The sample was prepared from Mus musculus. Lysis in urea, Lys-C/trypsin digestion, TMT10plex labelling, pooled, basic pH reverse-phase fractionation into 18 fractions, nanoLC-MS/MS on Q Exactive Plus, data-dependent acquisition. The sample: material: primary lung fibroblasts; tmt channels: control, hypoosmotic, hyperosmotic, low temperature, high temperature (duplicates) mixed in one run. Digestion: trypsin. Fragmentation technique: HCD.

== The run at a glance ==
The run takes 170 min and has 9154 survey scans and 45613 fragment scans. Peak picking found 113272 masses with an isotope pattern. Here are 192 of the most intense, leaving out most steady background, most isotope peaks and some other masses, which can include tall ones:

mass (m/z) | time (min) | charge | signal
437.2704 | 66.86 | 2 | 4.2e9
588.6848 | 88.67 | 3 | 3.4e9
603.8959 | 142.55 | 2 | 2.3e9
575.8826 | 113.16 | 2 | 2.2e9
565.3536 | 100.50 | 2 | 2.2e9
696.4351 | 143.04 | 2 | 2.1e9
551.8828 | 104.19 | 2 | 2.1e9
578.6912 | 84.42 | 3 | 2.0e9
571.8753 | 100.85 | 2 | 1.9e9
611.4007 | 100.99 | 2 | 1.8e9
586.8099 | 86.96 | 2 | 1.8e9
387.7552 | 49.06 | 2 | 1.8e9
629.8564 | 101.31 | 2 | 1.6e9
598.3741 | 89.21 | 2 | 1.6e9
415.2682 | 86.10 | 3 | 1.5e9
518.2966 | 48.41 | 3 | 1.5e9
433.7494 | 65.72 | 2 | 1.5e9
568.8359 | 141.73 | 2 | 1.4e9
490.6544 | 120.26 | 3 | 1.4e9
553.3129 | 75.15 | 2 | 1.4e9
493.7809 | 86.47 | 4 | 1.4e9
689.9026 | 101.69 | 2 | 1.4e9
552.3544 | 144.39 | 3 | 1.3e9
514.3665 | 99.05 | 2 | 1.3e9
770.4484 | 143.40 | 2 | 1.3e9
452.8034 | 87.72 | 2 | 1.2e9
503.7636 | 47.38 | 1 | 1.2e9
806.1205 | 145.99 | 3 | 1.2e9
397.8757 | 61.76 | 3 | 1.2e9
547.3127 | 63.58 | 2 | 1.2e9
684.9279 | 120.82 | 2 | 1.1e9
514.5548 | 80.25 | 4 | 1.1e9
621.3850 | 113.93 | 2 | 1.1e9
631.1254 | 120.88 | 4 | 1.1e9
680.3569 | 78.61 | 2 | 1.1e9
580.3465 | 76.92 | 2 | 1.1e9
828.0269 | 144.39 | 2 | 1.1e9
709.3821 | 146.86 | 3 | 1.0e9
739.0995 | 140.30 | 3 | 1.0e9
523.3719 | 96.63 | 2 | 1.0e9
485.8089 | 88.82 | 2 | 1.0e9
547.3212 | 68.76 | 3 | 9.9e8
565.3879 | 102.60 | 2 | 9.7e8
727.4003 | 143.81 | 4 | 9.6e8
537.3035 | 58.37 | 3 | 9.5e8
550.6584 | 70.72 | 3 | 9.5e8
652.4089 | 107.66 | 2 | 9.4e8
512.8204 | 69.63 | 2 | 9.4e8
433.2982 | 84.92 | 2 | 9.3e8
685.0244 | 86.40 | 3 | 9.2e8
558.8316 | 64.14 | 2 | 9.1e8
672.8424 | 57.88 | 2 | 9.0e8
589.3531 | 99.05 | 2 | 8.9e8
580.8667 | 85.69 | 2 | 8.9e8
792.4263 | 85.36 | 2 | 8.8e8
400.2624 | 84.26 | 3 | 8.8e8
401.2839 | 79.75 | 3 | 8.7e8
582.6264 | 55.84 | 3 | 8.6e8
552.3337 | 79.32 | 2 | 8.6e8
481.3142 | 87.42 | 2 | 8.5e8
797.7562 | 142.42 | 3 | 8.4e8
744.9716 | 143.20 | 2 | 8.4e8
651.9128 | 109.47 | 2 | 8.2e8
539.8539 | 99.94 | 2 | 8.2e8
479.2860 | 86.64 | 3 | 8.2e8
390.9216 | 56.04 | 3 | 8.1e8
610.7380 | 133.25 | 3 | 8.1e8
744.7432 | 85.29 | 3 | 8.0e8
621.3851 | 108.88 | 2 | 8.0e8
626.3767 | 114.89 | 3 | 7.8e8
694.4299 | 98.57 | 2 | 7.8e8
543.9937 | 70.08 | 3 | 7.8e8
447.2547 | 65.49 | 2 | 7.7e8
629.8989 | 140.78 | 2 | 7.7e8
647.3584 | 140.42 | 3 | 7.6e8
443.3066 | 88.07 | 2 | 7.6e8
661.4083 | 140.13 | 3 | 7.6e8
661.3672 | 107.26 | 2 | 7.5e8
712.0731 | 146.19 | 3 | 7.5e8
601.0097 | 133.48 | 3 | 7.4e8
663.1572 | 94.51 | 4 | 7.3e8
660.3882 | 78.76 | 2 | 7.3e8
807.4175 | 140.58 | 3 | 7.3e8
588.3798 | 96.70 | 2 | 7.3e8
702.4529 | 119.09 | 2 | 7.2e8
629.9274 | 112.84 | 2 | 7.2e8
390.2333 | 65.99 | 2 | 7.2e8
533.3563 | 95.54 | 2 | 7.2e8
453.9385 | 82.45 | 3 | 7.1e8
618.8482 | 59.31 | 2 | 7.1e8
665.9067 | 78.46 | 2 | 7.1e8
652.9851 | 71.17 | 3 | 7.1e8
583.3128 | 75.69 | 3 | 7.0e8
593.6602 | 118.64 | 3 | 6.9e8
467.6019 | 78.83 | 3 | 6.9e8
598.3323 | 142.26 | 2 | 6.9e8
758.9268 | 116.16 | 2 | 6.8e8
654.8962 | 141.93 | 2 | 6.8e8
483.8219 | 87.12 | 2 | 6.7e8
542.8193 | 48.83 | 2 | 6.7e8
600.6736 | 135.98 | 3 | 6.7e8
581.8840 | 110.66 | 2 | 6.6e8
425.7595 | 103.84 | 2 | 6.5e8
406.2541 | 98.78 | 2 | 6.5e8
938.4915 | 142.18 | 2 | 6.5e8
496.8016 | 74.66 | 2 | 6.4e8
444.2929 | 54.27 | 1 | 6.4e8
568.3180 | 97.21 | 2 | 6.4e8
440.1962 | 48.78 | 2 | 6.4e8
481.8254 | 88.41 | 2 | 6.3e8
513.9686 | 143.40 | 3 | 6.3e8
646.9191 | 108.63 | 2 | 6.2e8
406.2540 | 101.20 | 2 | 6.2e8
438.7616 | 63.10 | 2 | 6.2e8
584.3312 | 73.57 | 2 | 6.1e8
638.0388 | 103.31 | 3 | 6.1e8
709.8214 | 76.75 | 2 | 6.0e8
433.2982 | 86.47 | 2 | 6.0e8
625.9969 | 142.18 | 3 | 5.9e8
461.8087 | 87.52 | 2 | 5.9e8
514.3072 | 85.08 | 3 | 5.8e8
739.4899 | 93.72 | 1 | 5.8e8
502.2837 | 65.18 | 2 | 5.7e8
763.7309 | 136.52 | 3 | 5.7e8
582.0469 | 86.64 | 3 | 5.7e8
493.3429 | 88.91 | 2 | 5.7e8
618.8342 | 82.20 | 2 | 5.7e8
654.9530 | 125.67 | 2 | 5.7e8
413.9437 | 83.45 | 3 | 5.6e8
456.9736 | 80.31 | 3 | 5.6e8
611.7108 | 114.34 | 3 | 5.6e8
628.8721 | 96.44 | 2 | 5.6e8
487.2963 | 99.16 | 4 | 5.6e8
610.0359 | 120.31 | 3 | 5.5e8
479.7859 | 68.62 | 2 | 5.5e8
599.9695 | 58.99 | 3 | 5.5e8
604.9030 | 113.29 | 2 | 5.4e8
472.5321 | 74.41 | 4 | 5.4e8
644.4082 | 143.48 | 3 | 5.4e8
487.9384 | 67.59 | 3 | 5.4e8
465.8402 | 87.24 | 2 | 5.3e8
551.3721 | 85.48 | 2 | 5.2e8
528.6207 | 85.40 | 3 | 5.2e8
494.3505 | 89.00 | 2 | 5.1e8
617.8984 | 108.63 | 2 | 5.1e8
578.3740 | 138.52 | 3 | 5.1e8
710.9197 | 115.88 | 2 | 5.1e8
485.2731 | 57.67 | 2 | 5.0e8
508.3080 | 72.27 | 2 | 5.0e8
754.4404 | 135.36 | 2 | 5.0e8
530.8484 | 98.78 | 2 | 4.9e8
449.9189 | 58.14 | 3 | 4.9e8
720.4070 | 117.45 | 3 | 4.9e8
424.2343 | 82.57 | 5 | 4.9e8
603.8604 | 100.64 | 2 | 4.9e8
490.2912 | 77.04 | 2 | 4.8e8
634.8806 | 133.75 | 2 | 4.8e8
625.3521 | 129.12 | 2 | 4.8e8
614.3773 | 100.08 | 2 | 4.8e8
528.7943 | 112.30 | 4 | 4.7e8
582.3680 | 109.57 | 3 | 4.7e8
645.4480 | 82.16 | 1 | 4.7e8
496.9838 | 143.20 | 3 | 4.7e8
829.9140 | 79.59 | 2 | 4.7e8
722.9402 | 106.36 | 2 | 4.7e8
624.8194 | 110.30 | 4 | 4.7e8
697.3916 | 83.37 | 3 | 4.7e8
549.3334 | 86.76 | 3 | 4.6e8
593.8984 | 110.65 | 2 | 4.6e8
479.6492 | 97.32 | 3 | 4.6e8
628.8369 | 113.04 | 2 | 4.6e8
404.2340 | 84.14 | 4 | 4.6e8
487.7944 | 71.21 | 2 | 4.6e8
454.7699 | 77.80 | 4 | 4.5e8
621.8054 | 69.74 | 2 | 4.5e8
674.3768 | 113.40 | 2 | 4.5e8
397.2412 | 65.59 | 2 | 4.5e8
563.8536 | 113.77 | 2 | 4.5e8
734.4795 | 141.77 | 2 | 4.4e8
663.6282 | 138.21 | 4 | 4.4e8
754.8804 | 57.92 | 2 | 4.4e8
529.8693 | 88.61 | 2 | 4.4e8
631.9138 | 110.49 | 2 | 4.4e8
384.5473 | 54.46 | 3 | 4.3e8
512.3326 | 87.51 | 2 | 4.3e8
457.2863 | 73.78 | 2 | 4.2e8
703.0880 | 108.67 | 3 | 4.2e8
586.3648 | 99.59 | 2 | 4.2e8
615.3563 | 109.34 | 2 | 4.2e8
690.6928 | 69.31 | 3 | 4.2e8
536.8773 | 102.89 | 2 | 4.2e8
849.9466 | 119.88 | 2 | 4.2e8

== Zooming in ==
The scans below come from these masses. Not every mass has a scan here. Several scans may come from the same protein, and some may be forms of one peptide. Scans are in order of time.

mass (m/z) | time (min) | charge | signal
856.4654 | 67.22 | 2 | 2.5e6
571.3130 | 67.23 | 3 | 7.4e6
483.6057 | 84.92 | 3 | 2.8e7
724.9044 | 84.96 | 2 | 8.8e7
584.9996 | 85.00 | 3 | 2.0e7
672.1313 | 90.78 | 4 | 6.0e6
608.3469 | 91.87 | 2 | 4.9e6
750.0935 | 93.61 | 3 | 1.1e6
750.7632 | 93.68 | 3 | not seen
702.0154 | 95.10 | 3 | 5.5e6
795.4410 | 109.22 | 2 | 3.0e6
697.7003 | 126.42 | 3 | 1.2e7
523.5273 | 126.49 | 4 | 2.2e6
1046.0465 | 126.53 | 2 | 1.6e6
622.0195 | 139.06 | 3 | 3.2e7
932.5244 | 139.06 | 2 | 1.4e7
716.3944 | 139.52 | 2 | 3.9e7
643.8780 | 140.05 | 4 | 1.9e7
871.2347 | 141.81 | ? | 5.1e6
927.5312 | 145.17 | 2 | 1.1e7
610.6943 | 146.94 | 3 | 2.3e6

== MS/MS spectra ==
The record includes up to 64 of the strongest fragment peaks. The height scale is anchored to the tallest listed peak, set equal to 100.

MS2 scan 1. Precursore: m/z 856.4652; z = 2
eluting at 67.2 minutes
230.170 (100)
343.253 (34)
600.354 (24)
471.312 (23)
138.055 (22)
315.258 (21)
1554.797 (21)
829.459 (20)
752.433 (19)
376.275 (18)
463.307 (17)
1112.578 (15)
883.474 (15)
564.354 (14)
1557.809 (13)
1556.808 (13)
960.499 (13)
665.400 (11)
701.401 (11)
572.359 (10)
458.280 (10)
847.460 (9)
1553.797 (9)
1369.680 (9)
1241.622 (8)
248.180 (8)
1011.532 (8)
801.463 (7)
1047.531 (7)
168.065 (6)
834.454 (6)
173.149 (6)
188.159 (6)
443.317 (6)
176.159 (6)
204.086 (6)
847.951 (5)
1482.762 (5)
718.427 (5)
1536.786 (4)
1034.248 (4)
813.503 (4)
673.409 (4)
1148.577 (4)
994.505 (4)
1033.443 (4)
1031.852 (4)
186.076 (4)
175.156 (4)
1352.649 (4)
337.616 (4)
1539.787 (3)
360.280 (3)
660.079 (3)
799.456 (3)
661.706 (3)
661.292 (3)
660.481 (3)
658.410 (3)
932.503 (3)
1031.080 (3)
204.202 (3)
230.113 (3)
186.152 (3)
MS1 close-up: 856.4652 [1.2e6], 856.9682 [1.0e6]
Fragment matches:
m/z 230.113: int. TQ
m/z 230.170: intact tag
m/z 315.258: a_1
m/z 343.253: b_1
m/z 376.275: y_1
m/z 443.317: a_2
m/z 463.307: y_2
m/z 471.312: b_2
m/z 564.354: y_3
m/z 572.359: a_3
m/z 600.354: b_3
m/z 665.400: y_4
m/z 673.409: a_4
m/z 701.401: b_4
m/z 752.433: y_5
m/z 801.463: a_5
m/z 829.459: b_5
m/z 847.460: precursor-H2O++
m/z 847.951: precursor-NH3++
m/z 883.474: y_6
m/z 932.503: a_6
m/z 960.499: b_6
m/z 994.505: y_7-NH3
m/z 1011.532: y_7
m/z 1047.531: b_7
m/z 1112.578: y_8
m/z 1148.577: b_8
m/z 1241.622: y_9
m/z 1352.649: y_10-NH3
m/z 1369.680: y_10
First choice: (+229.16)-LQETQMSTTSK(+229.16)
Posterior probability: 99%
Source protein: Homeobox protein cut-like 1 (Cux1, P53564)

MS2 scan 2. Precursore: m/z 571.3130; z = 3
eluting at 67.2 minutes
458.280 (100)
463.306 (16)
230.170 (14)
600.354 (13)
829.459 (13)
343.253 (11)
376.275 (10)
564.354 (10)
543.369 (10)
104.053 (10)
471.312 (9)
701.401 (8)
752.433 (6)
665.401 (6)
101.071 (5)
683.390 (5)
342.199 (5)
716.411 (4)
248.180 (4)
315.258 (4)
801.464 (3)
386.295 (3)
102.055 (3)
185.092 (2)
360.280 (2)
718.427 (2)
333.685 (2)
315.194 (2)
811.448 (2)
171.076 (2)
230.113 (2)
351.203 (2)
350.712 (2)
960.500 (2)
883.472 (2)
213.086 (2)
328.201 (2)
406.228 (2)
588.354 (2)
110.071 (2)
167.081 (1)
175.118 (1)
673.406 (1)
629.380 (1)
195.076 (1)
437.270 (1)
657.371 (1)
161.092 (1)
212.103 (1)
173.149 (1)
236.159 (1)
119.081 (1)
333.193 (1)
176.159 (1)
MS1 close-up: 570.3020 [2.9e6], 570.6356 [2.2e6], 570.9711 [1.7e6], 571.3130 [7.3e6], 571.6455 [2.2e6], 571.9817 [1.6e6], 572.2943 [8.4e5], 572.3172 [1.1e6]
Same neutral mass as scan 1, in a different charge state and at about the same time. Recurring here: that scan's b_5, b_6, y_1, y_2, y_3, y_4, y_5 and y_6.
Fragment matches:
m/z 101.071: imm. Q
m/z 102.055: imm. E
m/z 104.053: imm. M
m/z 230.170: intact tag
m/z 315.258: a_1
m/z 343.253: b_1
m/z 376.275: y_1
m/z 463.306: y_2
m/z 471.312: b_2
m/z 564.354: y_3
m/z 600.354: b_3
m/z 665.401: y_4
m/z 673.406: a_4
m/z 683.390: b_4-H2O
m/z 701.401: b_4
m/z 752.433: y_5
m/z 801.464: a_5
m/z 811.448: b_5-H2O
m/z 829.459: b_5
m/z 883.472: y_6
m/z 960.500: b_6
First choice: (+229.16)-LQETQMSTTSK(+229.16)
Posterior probability: 99%
Source protein: Homeobox protein cut-like 1 (Cux1, P53564)

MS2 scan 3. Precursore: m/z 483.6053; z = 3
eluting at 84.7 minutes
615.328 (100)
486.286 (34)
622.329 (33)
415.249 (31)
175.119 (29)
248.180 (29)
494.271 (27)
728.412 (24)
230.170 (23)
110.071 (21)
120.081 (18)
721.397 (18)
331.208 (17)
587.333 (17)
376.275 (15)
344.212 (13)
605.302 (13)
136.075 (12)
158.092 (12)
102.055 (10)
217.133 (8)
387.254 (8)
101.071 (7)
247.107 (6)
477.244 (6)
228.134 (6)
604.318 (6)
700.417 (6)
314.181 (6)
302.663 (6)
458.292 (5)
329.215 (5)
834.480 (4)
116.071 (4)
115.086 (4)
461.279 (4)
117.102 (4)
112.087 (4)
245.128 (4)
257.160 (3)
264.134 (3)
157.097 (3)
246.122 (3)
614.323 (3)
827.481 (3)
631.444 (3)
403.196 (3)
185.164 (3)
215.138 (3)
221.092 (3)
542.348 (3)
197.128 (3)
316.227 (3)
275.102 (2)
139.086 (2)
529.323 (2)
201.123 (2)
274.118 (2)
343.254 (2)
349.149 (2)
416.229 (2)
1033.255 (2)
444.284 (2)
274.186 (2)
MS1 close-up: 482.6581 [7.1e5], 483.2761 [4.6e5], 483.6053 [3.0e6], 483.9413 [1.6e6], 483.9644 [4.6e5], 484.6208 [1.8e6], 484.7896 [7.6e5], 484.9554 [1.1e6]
Fragment matches:
m/z 101.071: imm. Q
m/z 102.055: imm. E
m/z 112.087: imm. R-NH3
m/z 136.075: imm. Y
m/z 157.097: int. GV
m/z 158.092: y_1-NH3
m/z 175.119: y_1
m/z 221.092: int. YG
m/z 228.134: int. VQ
m/z 230.170: intact tag
m/z 257.160: y_2-NH3
m/z 274.186: y_2
m/z 314.181: y_3-NH3
m/z 331.208: y_3
m/z 344.212: b_1
m/z 349.149: int. QYG
m/z 387.254: a_2
m/z 415.249: b_2
m/z 458.292: a_3
m/z 477.244: y_4-NH3
m/z 486.286: b_3
m/z 494.271: y_4
m/z 587.333: a_4
m/z 605.302: y_5-NH3
m/z 615.328: b_4
m/z 622.329: y_5
m/z 700.417: a_5
m/z 721.397: y_6
m/z 728.412: b_5
m/z 827.481: b_6
m/z 834.480: y_7
First choice: (+229.16)-NAAEIVQYGVR
Posterior probability: 99%
Source protein: Semaphorin-3C (Sema3c, Q62181)

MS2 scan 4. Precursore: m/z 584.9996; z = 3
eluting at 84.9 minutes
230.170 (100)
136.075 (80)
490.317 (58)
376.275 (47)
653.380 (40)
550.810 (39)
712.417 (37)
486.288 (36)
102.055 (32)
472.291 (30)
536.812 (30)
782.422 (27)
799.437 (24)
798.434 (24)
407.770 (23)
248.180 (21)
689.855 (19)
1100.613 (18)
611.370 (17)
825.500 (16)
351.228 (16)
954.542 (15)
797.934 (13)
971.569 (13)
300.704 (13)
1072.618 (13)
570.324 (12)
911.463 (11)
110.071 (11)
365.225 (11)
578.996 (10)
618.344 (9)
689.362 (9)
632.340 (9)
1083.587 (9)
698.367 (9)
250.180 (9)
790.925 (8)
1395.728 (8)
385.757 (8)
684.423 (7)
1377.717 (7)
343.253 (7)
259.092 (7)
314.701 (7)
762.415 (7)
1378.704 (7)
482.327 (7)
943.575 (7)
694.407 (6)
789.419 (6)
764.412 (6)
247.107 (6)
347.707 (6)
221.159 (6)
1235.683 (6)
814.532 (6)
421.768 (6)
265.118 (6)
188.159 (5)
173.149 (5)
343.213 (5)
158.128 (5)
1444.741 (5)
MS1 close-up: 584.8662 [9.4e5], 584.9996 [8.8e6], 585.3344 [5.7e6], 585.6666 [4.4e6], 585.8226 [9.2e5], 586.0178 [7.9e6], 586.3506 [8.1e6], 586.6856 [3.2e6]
Fragment matches:
m/z 102.055: imm. E
m/z 136.075: imm. Y
m/z 230.170: intact tag
m/z 250.180: b_2++
m/z 259.092: int. EE
m/z 314.701: b_3++
m/z 343.253: b_1
m/z 365.225: b_4++
m/z 376.275: y_1
m/z 421.768: b_5++
m/z 482.327: b_2-NH3
m/z 486.288: b_6++
m/z 490.317: y_2
m/z 550.810: b_7++
m/z 578.996: precursor-H2O+++
m/z 611.370: b_3-NH3
m/z 632.340: b_8++
m/z 653.380: y_3
m/z 689.362: b_9++
m/z 712.417: b_4-NH3
m/z 764.412: y_4-H2O
m/z 782.422: y_4
m/z 825.500: b_5-NH3
m/z 911.463: y_5
m/z 943.575: a_6
m/z 954.542: b_6-NH3
m/z 971.569: b_6
m/z 1072.618: a_7
m/z 1083.587: b_7-NH3
m/z 1100.613: b_7
m/z 1377.717: b_9
First choice: (+229.16)-LRETLEEYNK(+229.16)
Posterior probability: 99%
Source protein: Homeobox protein cut-like 1 (Cux1, P53564)

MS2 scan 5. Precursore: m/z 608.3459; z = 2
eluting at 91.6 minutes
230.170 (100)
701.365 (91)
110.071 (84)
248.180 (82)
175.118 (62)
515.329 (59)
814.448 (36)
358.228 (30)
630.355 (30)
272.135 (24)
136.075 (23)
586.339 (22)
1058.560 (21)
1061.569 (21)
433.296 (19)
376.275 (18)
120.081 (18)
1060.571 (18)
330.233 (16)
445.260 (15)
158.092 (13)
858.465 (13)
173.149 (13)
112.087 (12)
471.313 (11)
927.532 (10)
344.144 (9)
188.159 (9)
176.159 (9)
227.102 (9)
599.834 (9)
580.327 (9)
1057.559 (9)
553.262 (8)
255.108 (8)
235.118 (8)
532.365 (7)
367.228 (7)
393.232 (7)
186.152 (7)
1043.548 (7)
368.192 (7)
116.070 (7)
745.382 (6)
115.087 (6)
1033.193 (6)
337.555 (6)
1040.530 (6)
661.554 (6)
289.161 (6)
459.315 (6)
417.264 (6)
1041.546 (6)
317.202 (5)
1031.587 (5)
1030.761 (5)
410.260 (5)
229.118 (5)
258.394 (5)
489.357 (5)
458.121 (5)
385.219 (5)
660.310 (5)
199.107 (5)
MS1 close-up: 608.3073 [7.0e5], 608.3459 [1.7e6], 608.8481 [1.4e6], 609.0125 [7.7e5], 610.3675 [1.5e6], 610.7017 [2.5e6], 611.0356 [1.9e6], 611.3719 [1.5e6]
Fragment matches:
m/z 112.087: imm. R-NH3
m/z 158.092: y_1-NH3
m/z 175.118: y_1
m/z 230.170: intact tag
m/z 272.135: y_2-NH3
m/z 289.161: y_2
m/z 330.233: a_1
m/z 344.144: int. LDD
m/z 358.228: b_1
m/z 385.219: y_3-NH3
m/z 471.313: b_2
m/z 515.329: y_4
m/z 586.339: b_3
m/z 599.834: precursor-NH3++
m/z 630.355: y_5
m/z 701.365: b_4
m/z 745.382: y_6
m/z 814.448: b_5
m/z 858.465: y_7
m/z 927.532: b_6
First choice: (+229.16)-QLDDLLNR
Posterior probability: 99%
Source protein: Valine--tRNA ligase, mitochondrial (Vars2, Q3U2A8)

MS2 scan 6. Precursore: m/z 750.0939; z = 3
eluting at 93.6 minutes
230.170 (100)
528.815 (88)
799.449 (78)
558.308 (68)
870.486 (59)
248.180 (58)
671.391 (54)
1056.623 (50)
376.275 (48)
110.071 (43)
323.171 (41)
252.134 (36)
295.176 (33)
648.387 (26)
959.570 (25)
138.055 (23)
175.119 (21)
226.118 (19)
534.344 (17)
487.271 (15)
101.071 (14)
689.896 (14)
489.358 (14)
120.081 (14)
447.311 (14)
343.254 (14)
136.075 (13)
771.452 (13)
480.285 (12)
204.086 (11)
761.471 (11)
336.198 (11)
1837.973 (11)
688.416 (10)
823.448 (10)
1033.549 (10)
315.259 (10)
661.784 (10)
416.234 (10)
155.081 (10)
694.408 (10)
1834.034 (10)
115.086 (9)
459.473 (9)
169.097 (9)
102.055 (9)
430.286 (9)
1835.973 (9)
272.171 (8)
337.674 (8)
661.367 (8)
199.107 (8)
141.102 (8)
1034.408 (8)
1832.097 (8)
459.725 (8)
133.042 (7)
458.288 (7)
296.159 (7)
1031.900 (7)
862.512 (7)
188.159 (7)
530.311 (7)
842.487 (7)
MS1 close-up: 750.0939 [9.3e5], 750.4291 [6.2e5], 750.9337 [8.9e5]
Fragment matches:
m/z 101.071: imm. Q
m/z 102.055: imm. E
m/z 141.102: int. AP-CO
m/z 155.081: int. PG
m/z 169.097: int. AP
m/z 199.107: int. PT
m/z 226.118: int. PGA
m/z 230.170: intact tag
m/z 252.134: int. PPG
m/z 296.159: int. PPT
m/z 323.171: int. APPG
m/z 376.275: y_1
m/z 416.234: b_2
m/z 430.286: y_2-NH3
m/z 447.311: y_2
m/z 480.285: y_7++
m/z 487.271: b_3
m/z 528.815: y_8++
m/z 530.311: a_4
m/z 534.344: y_3
m/z 558.308: b_4
m/z 648.387: y_4
m/z 671.391: b_5
m/z 689.896: y_12++
m/z 761.471: y_5
m/z 771.452: a_6
m/z 799.449: b_6
m/z 842.487: a_7
m/z 862.512: y_6
m/z 870.486: b_7
m/z 959.570: y_7
m/z 1056.623: y_8
First choice: (+229.16)-GEAALQAPPGAPPTLNSAK(+229.16)
Posterior probability: 99%
Source protein: Zinc finger protein 516 (Znf516, Q7TSH3)

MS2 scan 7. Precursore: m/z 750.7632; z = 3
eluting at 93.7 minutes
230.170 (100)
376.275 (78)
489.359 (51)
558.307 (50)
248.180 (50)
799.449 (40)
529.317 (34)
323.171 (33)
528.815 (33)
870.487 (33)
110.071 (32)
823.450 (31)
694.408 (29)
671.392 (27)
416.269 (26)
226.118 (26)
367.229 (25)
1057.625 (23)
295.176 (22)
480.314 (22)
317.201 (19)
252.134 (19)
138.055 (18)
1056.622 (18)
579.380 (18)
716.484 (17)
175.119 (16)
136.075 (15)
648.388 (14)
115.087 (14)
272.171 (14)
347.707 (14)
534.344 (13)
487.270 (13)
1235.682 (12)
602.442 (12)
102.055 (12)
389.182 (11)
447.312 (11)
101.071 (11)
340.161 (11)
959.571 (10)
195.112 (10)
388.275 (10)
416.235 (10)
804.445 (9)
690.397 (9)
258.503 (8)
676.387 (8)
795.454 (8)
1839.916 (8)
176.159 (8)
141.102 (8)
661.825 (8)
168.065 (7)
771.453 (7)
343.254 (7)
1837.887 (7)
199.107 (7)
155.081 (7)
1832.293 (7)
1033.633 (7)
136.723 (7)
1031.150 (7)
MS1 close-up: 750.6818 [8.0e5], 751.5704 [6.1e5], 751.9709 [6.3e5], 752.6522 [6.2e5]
Fragment matches:
m/z 101.071: imm. Q
m/z 102.055: imm. E
m/z 226.118: int. PGA
m/z 230.170: intact tag
m/z 252.134: int. PPG
m/z 323.171: int. APPG
m/z 376.275: y_1
m/z 416.235: b_2
m/z 447.312: y_2
m/z 487.270: b_3
m/z 528.815: y_8++
m/z 529.317: y_8++ isotope
m/z 534.344: y_3
m/z 558.307: b_4
m/z 648.388: y_4
m/z 671.392: b_5
m/z 771.453: a_6
m/z 799.449: b_6
m/z 870.487: b_7
m/z 959.571: y_7
m/z 1056.622: y_8
m/z 1057.625: y_8 isotope
First choice: (+229.16)-GEAALQAPPGAPPTLNSAK(+229.16) as its M+2 isotope
Posterior probability: 99%
Source protein: Zinc finger protein 516 (Znf516, Q7TSH3)

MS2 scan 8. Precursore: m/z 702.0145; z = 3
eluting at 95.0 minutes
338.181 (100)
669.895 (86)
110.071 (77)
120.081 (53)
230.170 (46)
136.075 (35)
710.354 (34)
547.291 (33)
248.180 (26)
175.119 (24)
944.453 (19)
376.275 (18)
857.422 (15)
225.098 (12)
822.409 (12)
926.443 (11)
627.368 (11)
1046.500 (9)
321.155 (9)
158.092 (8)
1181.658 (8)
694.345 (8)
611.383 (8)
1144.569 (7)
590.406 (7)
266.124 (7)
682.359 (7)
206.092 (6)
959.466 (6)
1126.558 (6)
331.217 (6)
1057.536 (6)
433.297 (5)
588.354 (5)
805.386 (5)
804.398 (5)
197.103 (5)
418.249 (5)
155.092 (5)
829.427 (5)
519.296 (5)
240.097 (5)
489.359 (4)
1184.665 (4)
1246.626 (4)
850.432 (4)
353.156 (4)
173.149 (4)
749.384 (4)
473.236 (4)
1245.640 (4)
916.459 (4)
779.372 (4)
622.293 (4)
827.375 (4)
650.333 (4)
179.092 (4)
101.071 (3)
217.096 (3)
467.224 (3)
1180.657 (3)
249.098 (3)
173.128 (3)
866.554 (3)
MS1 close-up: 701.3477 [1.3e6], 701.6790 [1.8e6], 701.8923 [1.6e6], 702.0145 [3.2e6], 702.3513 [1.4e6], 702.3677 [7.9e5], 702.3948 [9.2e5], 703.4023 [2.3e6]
Fragment matches:
m/z 101.071: imm. Q
m/z 110.071: imm. H
m/z 120.081: imm. F
m/z 136.075: imm. Y
m/z 158.092: y_1-NH3
m/z 175.119: y_1
m/z 197.103: int. SH-CO
m/z 225.098: int. SH
m/z 230.170: intact tag
m/z 266.124: int. HQ
m/z 321.155: y_2-NH3
m/z 331.217: b_1
m/z 338.181: y_2
m/z 353.156: int. SHQ
m/z 418.249: b_2
m/z 519.296: a_3
m/z 547.291: b_3
m/z 682.359: a_4
m/z 694.345: y_5
m/z 710.354: b_4
m/z 804.398: y_6-H2O
m/z 805.386: y_6-NH3
m/z 822.409: y_6
m/z 829.427: a_5
m/z 857.422: b_5
m/z 916.459: a_6
m/z 926.443: b_6-H2O
m/z 944.453: b_6
m/z 959.466: y_7
m/z 1046.500: y_8
m/z 1057.536: b_7
m/z 1126.558: b_8-H2O
m/z 1144.569: b_8
First choice: (+229.16)-TSEYFSLSHQQLDYR as its M+1 isotope
Posterior probability: 99%
Source protein: Semaphorin-3C (Sema3c, Q62181)

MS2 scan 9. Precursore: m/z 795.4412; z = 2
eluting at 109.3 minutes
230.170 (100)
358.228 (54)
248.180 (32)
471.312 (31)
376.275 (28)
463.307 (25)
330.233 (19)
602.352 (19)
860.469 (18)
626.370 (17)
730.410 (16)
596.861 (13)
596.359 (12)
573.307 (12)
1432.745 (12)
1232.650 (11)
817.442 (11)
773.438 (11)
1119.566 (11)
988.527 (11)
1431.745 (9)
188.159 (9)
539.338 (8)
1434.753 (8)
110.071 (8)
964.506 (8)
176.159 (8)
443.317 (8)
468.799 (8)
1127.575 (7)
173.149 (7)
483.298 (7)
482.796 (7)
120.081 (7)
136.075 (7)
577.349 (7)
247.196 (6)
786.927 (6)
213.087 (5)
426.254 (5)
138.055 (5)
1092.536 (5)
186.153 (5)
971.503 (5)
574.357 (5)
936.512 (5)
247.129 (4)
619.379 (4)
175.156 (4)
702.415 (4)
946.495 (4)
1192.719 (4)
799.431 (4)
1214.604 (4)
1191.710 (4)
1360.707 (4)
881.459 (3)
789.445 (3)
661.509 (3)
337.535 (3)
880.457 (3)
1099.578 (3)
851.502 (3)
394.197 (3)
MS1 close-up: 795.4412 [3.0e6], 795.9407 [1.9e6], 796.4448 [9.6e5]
Fragment matches:
m/z 120.081: imm. F
m/z 136.075: imm. Y
m/z 230.170: intact tag
m/z 330.233: a_1
m/z 358.228: b_1
m/z 376.275: y_1
m/z 443.317: a_2
m/z 463.307: y_2
m/z 471.312: b_2
m/z 574.357: a_3
m/z 602.352: b_3
m/z 626.370: y_3
m/z 702.415: a_4
m/z 730.410: b_4
m/z 773.438: y_4
m/z 786.927: precursor-NH3++
m/z 789.445: a_5
m/z 799.431: b_5-H2O
m/z 817.442: b_5
m/z 860.469: y_5
m/z 936.512: a_6
m/z 946.495: b_6-H2O
m/z 964.506: b_6
m/z 971.503: y_6-NH3
m/z 988.527: y_6
m/z 1099.578: a_7
m/z 1119.566: y_7
m/z 1127.575: b_7
m/z 1214.604: b_8
m/z 1232.650: y_8
First choice: (+229.16)-QLMQSFYSK(+229.16)
Posterior probability: 99%
Source protein: Homeobox protein cut-like 1 (Cux1, P53564)

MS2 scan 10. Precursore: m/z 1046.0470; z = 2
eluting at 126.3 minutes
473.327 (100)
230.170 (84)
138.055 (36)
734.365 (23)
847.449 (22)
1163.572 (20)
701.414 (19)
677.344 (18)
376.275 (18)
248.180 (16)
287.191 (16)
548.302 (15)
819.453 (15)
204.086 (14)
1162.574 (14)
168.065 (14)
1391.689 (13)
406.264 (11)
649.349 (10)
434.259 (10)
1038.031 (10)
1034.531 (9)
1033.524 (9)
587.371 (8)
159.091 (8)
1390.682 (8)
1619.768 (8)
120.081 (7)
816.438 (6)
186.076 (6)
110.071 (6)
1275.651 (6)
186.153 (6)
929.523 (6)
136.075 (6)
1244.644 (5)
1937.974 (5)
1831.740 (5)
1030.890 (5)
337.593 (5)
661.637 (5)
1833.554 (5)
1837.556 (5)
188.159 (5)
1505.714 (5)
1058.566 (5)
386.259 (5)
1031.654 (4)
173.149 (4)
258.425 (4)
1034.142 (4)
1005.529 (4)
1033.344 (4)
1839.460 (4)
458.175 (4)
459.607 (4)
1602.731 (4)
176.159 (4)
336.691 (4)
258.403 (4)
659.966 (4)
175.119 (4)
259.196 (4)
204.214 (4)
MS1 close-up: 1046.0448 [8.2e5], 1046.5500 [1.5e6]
Fragment matches:
m/z 120.081: imm. F
m/z 159.091: imm. W
m/z 230.170: intact tag
m/z 259.196: a_1
m/z 287.191: b_1
m/z 376.275: y_1
m/z 406.264: a_2
m/z 434.259: b_2
m/z 473.327: y_2
m/z 548.302: b_3
m/z 587.371: y_3
m/z 649.349: a_4
m/z 677.344: b_4
m/z 701.414: y_4
m/z 734.365: b_5
m/z 816.438: y_5
m/z 819.453: a_6
m/z 847.449: b_6
m/z 929.523: y_6
m/z 1005.529: a_7
m/z 1033.524: b_7
m/z 1034.531: b_7 isotope
m/z 1058.566: y_7
m/z 1162.574: b_8
m/z 1163.572: b_8 isotope
m/z 1244.644: y_8
m/z 1275.651: b_9
m/z 1390.682: b_10
m/z 1391.689: b_10 isotope
First choice: (+229.16)-GFNEGLWEIDNNPK(+229.16)
Posterior probability: 99%
Source protein: PC4 and SFRS1-interacting protein (Psip1, Q99JF8)

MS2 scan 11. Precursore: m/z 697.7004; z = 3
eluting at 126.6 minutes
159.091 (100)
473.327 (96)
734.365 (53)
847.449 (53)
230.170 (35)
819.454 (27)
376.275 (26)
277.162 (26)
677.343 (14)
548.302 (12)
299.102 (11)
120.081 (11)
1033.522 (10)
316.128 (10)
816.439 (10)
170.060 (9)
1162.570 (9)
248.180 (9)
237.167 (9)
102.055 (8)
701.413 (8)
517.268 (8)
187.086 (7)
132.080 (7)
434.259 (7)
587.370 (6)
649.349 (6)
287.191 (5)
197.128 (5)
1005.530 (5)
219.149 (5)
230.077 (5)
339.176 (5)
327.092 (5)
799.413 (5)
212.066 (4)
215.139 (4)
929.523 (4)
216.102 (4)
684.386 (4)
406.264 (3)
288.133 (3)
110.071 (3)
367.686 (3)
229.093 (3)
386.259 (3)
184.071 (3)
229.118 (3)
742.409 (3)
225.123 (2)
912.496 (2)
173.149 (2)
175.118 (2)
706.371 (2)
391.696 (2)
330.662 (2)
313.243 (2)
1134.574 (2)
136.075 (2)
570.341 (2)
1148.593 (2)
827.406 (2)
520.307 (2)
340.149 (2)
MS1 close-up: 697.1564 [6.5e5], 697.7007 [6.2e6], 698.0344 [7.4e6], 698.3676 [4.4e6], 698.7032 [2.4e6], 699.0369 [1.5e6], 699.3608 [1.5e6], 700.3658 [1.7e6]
Same neutral mass as scan 10, in a different charge state and at about the same time. Shared peaks include that scan's b_7, b_8, y_1, y_2, y_3, y_4, y_5 and y_6.
Fragment matches:
m/z 102.055: imm. E
m/z 120.081: imm. F
m/z 159.091: imm. W
m/z 229.093: int. NN
m/z 229.118: int. ID
m/z 230.077: int. DN
m/z 230.170: intact tag
m/z 237.167: y_2++
m/z 287.191: b_1
m/z 288.133: int. WE-CO
m/z 316.128: int. WE
m/z 376.275: y_1
m/z 406.264: a_2
m/z 434.259: b_2
m/z 473.327: y_2
m/z 520.307: a_3
m/z 548.302: b_3
m/z 570.341: y_3-NH3
m/z 587.370: y_3
m/z 649.349: a_4
m/z 677.343: b_4
m/z 684.386: y_4-NH3
m/z 701.413: y_4
m/z 706.371: a_5
m/z 734.365: b_5
m/z 799.413: y_5-NH3
m/z 816.439: y_5
m/z 819.454: a_6
m/z 847.449: b_6
m/z 912.496: y_6-NH3
m/z 929.523: y_6
m/z 1005.530: a_7
m/z 1033.522: b_7
m/z 1134.574: a_8
m/z 1162.570: b_8
First choice: (+229.16)-GFNEGLWEIDNNPK(+229.16)
Posterior probability: 99%
Source protein: PC4 and SFRS1-interacting protein (Psip1, Q99JF8)

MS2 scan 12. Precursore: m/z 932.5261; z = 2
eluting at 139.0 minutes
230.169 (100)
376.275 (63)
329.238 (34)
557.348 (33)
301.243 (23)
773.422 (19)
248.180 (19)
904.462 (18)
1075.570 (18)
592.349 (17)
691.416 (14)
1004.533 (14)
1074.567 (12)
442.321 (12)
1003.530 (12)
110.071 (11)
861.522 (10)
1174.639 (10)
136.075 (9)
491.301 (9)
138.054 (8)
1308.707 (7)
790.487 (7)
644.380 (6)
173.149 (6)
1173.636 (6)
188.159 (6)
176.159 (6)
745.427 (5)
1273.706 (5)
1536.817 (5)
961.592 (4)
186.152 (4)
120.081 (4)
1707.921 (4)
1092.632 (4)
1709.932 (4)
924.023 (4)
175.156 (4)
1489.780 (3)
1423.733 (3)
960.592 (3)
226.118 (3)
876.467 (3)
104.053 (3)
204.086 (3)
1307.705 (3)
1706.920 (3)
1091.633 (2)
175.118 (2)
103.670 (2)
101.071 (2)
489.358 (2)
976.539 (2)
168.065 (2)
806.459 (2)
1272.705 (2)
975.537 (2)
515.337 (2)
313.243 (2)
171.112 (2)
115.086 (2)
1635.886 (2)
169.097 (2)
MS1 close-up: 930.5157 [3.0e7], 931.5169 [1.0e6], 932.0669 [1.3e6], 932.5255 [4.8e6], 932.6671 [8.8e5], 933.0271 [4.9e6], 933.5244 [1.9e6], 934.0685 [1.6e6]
Fragment matches:
m/z 104.053: imm. M
m/z 171.112: int. VA
m/z 230.169: intact tag
m/z 301.243: a_1
m/z 329.238: b_1
m/z 376.275: y_1
m/z 442.321: b_2
m/z 491.301: y_2
m/z 557.348: b_3
m/z 592.349: y_3
m/z 644.380: b_4
m/z 691.416: y_4
m/z 745.427: a_5
m/z 773.422: b_5
m/z 790.487: y_5
m/z 861.522: y_6
m/z 876.467: a_6
m/z 904.462: b_6
m/z 960.592: y_7
m/z 975.537: a_7
m/z 976.539: a_7 isotope
m/z 1003.530: b_7
m/z 1004.533: b_7 isotope
m/z 1074.567: b_8
m/z 1091.633: y_8
m/z 1173.636: b_9
m/z 1272.705: b_10
m/z 1307.705: y_10
First choice: (+229.16)-VLDSEMVAVVTDK(+229.16)
Posterior probability: 99%
Source protein: Semaphorin-3C (Sema3c, Q62181)

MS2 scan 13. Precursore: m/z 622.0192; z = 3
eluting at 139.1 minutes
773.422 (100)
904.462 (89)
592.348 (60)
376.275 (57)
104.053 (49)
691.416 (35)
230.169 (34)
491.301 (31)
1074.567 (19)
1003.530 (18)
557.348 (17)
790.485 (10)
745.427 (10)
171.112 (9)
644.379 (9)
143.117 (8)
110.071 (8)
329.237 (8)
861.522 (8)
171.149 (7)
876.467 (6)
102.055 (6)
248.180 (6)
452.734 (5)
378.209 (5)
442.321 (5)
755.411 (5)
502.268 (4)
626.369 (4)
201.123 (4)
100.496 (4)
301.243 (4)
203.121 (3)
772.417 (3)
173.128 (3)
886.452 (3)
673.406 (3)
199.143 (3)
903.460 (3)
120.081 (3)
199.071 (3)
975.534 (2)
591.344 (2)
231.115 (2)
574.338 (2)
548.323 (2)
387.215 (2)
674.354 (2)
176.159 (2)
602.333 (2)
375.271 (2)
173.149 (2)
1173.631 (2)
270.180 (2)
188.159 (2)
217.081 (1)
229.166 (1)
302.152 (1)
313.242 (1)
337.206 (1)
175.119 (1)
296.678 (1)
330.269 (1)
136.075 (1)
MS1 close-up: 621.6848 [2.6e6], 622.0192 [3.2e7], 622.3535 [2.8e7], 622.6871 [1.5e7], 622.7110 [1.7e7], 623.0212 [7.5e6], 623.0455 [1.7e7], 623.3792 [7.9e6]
Same neutral mass as scan 12, at another charge and at about the same time. Shared peaks include scan 12's b_8, b_9, y_1, y_2, y_3, y_4, y_5 and y_6.
Fragment matches:
m/z 102.055: imm. E
m/z 104.053: imm. M
m/z 143.117: int. VA-CO
m/z 171.112: int. VA
m/z 171.149: int. VV-CO
m/z 173.128: int. VT-CO
m/z 199.071: int. SE-H2O
m/z 199.143: int. VV
m/z 201.123: int. VT
m/z 203.121: int. MV-CO
m/z 217.081: int. SE
m/z 230.169: intact tag
m/z 231.115: int. MV
m/z 270.180: int. VAV
m/z 296.678: y_3++
m/z 301.243: a_1
m/z 302.152: int. MVA
m/z 329.237: b_1
m/z 337.206: y_4-H2O++
m/z 376.275: y_1
m/z 442.321: b_2
m/z 491.301: y_2
m/z 557.348: b_3
m/z 574.338: y_3-H2O
m/z 592.348: y_3
m/z 626.369: b_4-H2O
m/z 644.379: b_4
m/z 673.406: y_4-H2O
m/z 691.416: y_4
m/z 745.427: a_5
m/z 755.411: b_5-H2O
m/z 773.422: b_5
m/z 790.485: y_5
m/z 861.522: y_6
m/z 876.467: a_6
m/z 886.452: b_6-H2O
m/z 904.462: b_6
m/z 975.534: a_7
m/z 1003.530: b_7
m/z 1074.567: b_8
m/z 1173.631: b_9
First choice: (+229.16)-VLDSEMVAVVTDK(+229.16)
Posterior probability: 99%
Source protein: Semaphorin-3C (Sema3c, Q62181)

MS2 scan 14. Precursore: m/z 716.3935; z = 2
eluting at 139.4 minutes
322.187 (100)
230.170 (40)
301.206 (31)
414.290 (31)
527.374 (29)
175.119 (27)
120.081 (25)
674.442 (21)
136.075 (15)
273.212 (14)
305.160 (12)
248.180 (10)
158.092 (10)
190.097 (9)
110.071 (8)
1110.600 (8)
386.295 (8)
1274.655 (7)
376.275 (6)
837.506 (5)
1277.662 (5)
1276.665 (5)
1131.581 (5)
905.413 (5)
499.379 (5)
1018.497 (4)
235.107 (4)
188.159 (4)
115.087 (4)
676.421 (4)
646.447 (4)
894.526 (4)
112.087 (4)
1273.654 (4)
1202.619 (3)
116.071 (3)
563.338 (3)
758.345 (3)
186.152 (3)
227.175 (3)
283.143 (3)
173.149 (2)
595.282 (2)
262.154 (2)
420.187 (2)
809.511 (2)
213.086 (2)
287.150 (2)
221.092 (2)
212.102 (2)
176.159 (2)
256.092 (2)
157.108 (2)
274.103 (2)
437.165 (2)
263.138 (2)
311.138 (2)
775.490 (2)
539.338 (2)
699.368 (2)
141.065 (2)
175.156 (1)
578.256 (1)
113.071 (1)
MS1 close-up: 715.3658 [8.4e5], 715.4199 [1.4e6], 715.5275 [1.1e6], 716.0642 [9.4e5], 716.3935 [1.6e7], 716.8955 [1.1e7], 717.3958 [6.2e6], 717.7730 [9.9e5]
Fragment matches:
m/z 112.087: imm. R-NH3
m/z 120.081: imm. F
m/z 136.075: imm. Y
m/z 157.108: y_1-H2O
m/z 158.092: y_1-NH3
m/z 175.119: y_1
m/z 221.092: int. YG
m/z 227.175: int. LL
m/z 230.170: intact tag
m/z 256.092: int. GTD-H2O
m/z 273.212: a_1
m/z 274.103: int. GTD
m/z 283.143: int. FY-CO
m/z 301.206: b_1
m/z 305.160: y_2-NH3
m/z 311.138: int. FY
m/z 322.187: y_2
m/z 386.295: a_2
m/z 414.290: b_2
m/z 420.187: y_3-NH3
m/z 437.165: int. YGTD
m/z 499.379: a_3
m/z 527.374: b_3
m/z 578.256: y_5-NH3
m/z 595.282: y_5
m/z 646.447: a_4
m/z 674.442: b_4
m/z 758.345: y_6
m/z 809.511: a_5
m/z 837.506: b_5
m/z 894.526: b_6
m/z 905.413: y_7
m/z 1018.497: y_8
m/z 1110.600: b_8
m/z 1131.581: y_9
First choice: (+229.16)-ALLFYGTDFR
Posterior probability: 99%
Source protein: GDP-fucose protein O-fucosyltransferase 4 (Fut11, Q8BHC9)

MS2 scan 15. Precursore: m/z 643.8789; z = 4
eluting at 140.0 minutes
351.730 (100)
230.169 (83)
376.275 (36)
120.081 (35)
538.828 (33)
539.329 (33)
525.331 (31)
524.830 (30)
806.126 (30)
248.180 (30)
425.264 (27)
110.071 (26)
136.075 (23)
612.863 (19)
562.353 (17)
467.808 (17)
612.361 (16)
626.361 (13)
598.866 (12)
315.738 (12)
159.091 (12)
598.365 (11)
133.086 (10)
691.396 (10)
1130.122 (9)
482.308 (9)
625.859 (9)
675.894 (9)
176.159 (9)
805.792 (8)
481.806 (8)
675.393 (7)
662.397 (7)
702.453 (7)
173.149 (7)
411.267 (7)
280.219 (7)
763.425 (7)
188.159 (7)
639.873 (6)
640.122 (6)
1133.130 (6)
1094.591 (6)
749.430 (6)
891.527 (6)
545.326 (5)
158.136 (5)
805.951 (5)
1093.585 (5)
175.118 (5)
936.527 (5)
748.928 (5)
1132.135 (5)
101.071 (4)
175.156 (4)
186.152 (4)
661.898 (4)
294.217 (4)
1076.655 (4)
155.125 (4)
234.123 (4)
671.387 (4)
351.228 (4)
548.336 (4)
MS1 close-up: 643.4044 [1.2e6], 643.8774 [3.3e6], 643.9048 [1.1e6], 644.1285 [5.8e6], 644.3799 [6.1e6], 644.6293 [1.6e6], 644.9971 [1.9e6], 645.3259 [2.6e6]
Fragment matches:
m/z 120.081: imm. F
m/z 159.091: imm. W
m/z 230.169: intact tag
m/z 294.217: b_1++
m/z 351.730: b_2++
m/z 376.275: y_1
m/z 425.264: b_3++
m/z 481.806: b_4++
m/z 482.308: b_4++ isotope
m/z 524.830: y_4++
m/z 525.331: y_4++ isotope
m/z 538.828: b_5++
m/z 539.329: b_5++ isotope
m/z 545.326: y_2-NH3
m/z 562.353: y_2
m/z 612.361: b_6++
m/z 612.863: b_6++ isotope
m/z 625.859: y_6++
m/z 626.361: y_6++ isotope
m/z 661.898: b_7++
m/z 675.393: y_7++
m/z 675.894: y_7++ isotope
m/z 691.396: y_3
m/z 702.453: b_2
m/z 748.928: y_8++
m/z 749.430: y_8++ isotope
m/z 805.951: y_9++
m/z 1076.655: b_5
First choice: (+229.16)-K(+229.16)DFINFVSDK(+229.16)EWK(+229.16)
Posterior probability: 99%
Source protein: Thioredoxin-related transmembrane protein 1 (Tmx1, Q8VBT0)

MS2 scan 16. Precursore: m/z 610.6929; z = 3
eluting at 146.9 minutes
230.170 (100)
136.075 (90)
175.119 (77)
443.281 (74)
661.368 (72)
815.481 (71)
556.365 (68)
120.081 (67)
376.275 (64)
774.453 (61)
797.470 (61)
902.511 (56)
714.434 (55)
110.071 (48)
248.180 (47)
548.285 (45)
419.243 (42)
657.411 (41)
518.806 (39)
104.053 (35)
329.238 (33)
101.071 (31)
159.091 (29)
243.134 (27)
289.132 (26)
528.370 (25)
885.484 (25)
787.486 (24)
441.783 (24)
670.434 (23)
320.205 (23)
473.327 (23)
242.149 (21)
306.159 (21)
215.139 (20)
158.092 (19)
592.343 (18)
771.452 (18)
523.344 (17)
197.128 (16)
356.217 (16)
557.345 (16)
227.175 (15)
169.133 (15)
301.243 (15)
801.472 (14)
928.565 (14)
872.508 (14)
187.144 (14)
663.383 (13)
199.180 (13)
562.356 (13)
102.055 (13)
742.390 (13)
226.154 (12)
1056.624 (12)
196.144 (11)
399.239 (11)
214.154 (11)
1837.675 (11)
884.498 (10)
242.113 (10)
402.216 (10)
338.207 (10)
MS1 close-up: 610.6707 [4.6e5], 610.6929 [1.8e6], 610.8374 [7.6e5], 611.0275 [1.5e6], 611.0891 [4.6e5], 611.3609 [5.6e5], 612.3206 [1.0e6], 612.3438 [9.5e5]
Fragment matches:
m/z 101.071: imm. Q
m/z 102.055: imm. E
m/z 104.053: imm. M
m/z 158.092: y_1-NH3
m/z 175.119: y_1
m/z 187.144: int. LT-CO
m/z 197.128: int. LT-H2O
m/z 199.180: int. LL-CO
m/z 214.154: int. IQ-CO
m/z 215.139: int. LT
m/z 227.175: int. LL
m/z 230.170: intact tag
m/z 242.149: int. IQ
m/z 243.134: int. LE
m/z 289.132: y_2-NH3
m/z 301.243: a_1
m/z 306.159: y_2
m/z 329.238: b_1
m/z 338.207: int. LLE-H2O
m/z 356.217: int. LLE
m/z 402.216: y_3-NH3
m/z 419.243: y_3
m/z 443.281: b_2
m/z 528.370: a_3
m/z 548.285: y_4
m/z 556.365: b_3
m/z 657.411: b_4
m/z 661.368: y_5
m/z 714.434: b_5
m/z 774.453: y_6
m/z 787.486: a_6
m/z 797.470: b_6-H2O
m/z 815.481: b_6
m/z 884.498: y_7-H2O
m/z 885.484: y_7-NH3
m/z 902.511: y_7
m/z 928.565: b_7
m/z 1056.624: b_8
First choice: (+229.16)-VNLTGTIQLLEIMR
Posterior probability: 99%
Source protein: UDP-glucose 4-epimerase (Gale, Q8R059)

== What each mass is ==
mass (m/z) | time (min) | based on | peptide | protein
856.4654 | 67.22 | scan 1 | (+229.16)-LQETQMSTTSK(+229.16) | Cux1
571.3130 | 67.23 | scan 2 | (+229.16)-LQETQMSTTSK(+229.16) | Cux1
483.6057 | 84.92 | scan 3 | (+229.16)-NAAEIVQYGVR | Sema3c
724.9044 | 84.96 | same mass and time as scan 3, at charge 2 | (+229.16)-NAAEIVQYGVR | Sema3c
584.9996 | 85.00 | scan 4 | (+229.16)-LRETLEEYNK(+229.16) | Cux1
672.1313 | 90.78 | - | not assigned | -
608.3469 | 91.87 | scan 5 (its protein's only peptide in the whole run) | (+229.16)-QLDDLLNR | Vars2 (rests on one peptide)
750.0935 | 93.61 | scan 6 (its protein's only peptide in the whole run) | (+229.16)-GEAALQAPPGAPPTLNSAK(+229.16) | Znf516 (rests on one peptide)
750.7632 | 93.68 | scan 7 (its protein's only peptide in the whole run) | (+229.16)-GEAALQAPPGAPPTLNSAK(+229.16) as its M+2 isotope | Znf516 (rests on one peptide)
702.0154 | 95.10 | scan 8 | (+229.16)-TSEYFSLSHQQLDYR as its M+1 isotope | Sema3c
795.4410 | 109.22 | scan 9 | (+229.16)-QLMQSFYSK(+229.16) | Cux1
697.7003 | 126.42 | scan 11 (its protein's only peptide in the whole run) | (+229.16)-GFNEGLWEIDNNPK(+229.16) | Psip1 (rests on one peptide)
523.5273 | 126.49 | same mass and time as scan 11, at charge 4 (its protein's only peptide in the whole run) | (+229.16)-GFNEGLWEIDNNPK(+229.16) | Psip1 (rests on one peptide)
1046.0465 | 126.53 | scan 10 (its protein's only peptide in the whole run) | (+229.16)-GFNEGLWEIDNNPK(+229.16) | Psip1 (rests on one peptide)
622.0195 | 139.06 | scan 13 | (+229.16)-VLDSEMVAVVTDK(+229.16) | Sema3c
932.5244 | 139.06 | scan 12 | (+229.16)-VLDSEMVAVVTDK(+229.16) | Sema3c
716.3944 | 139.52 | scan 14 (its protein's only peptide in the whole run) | (+229.16)-ALLFYGTDFR | Fut11 (rests on one peptide)
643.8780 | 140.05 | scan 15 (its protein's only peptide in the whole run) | (+229.16)-K(+229.16)DFINFVSDK(+229.16)EWK(+229.16) | Tmx1 (rests on one peptide)
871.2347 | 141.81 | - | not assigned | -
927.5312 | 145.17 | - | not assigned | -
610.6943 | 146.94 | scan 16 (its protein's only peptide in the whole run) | (+229.16)-VNLTGTIQLLEIMR | Gale (rests on one peptide)

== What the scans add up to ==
- Scans 1, 2, 4 and 9: 3 peptides of Homeobox protein cut-like 1 (Cux1, P53564). These scans cover residues 118-127, 179-189 and 485-493 of its 1515 residues.
- Scans 3, 8, 12 and 13: 3 peptides of Semaphorin-3C (Sema3c, Q62181). These scans cover residues 41-55, 574-584 and 661-673 of its 751 residues.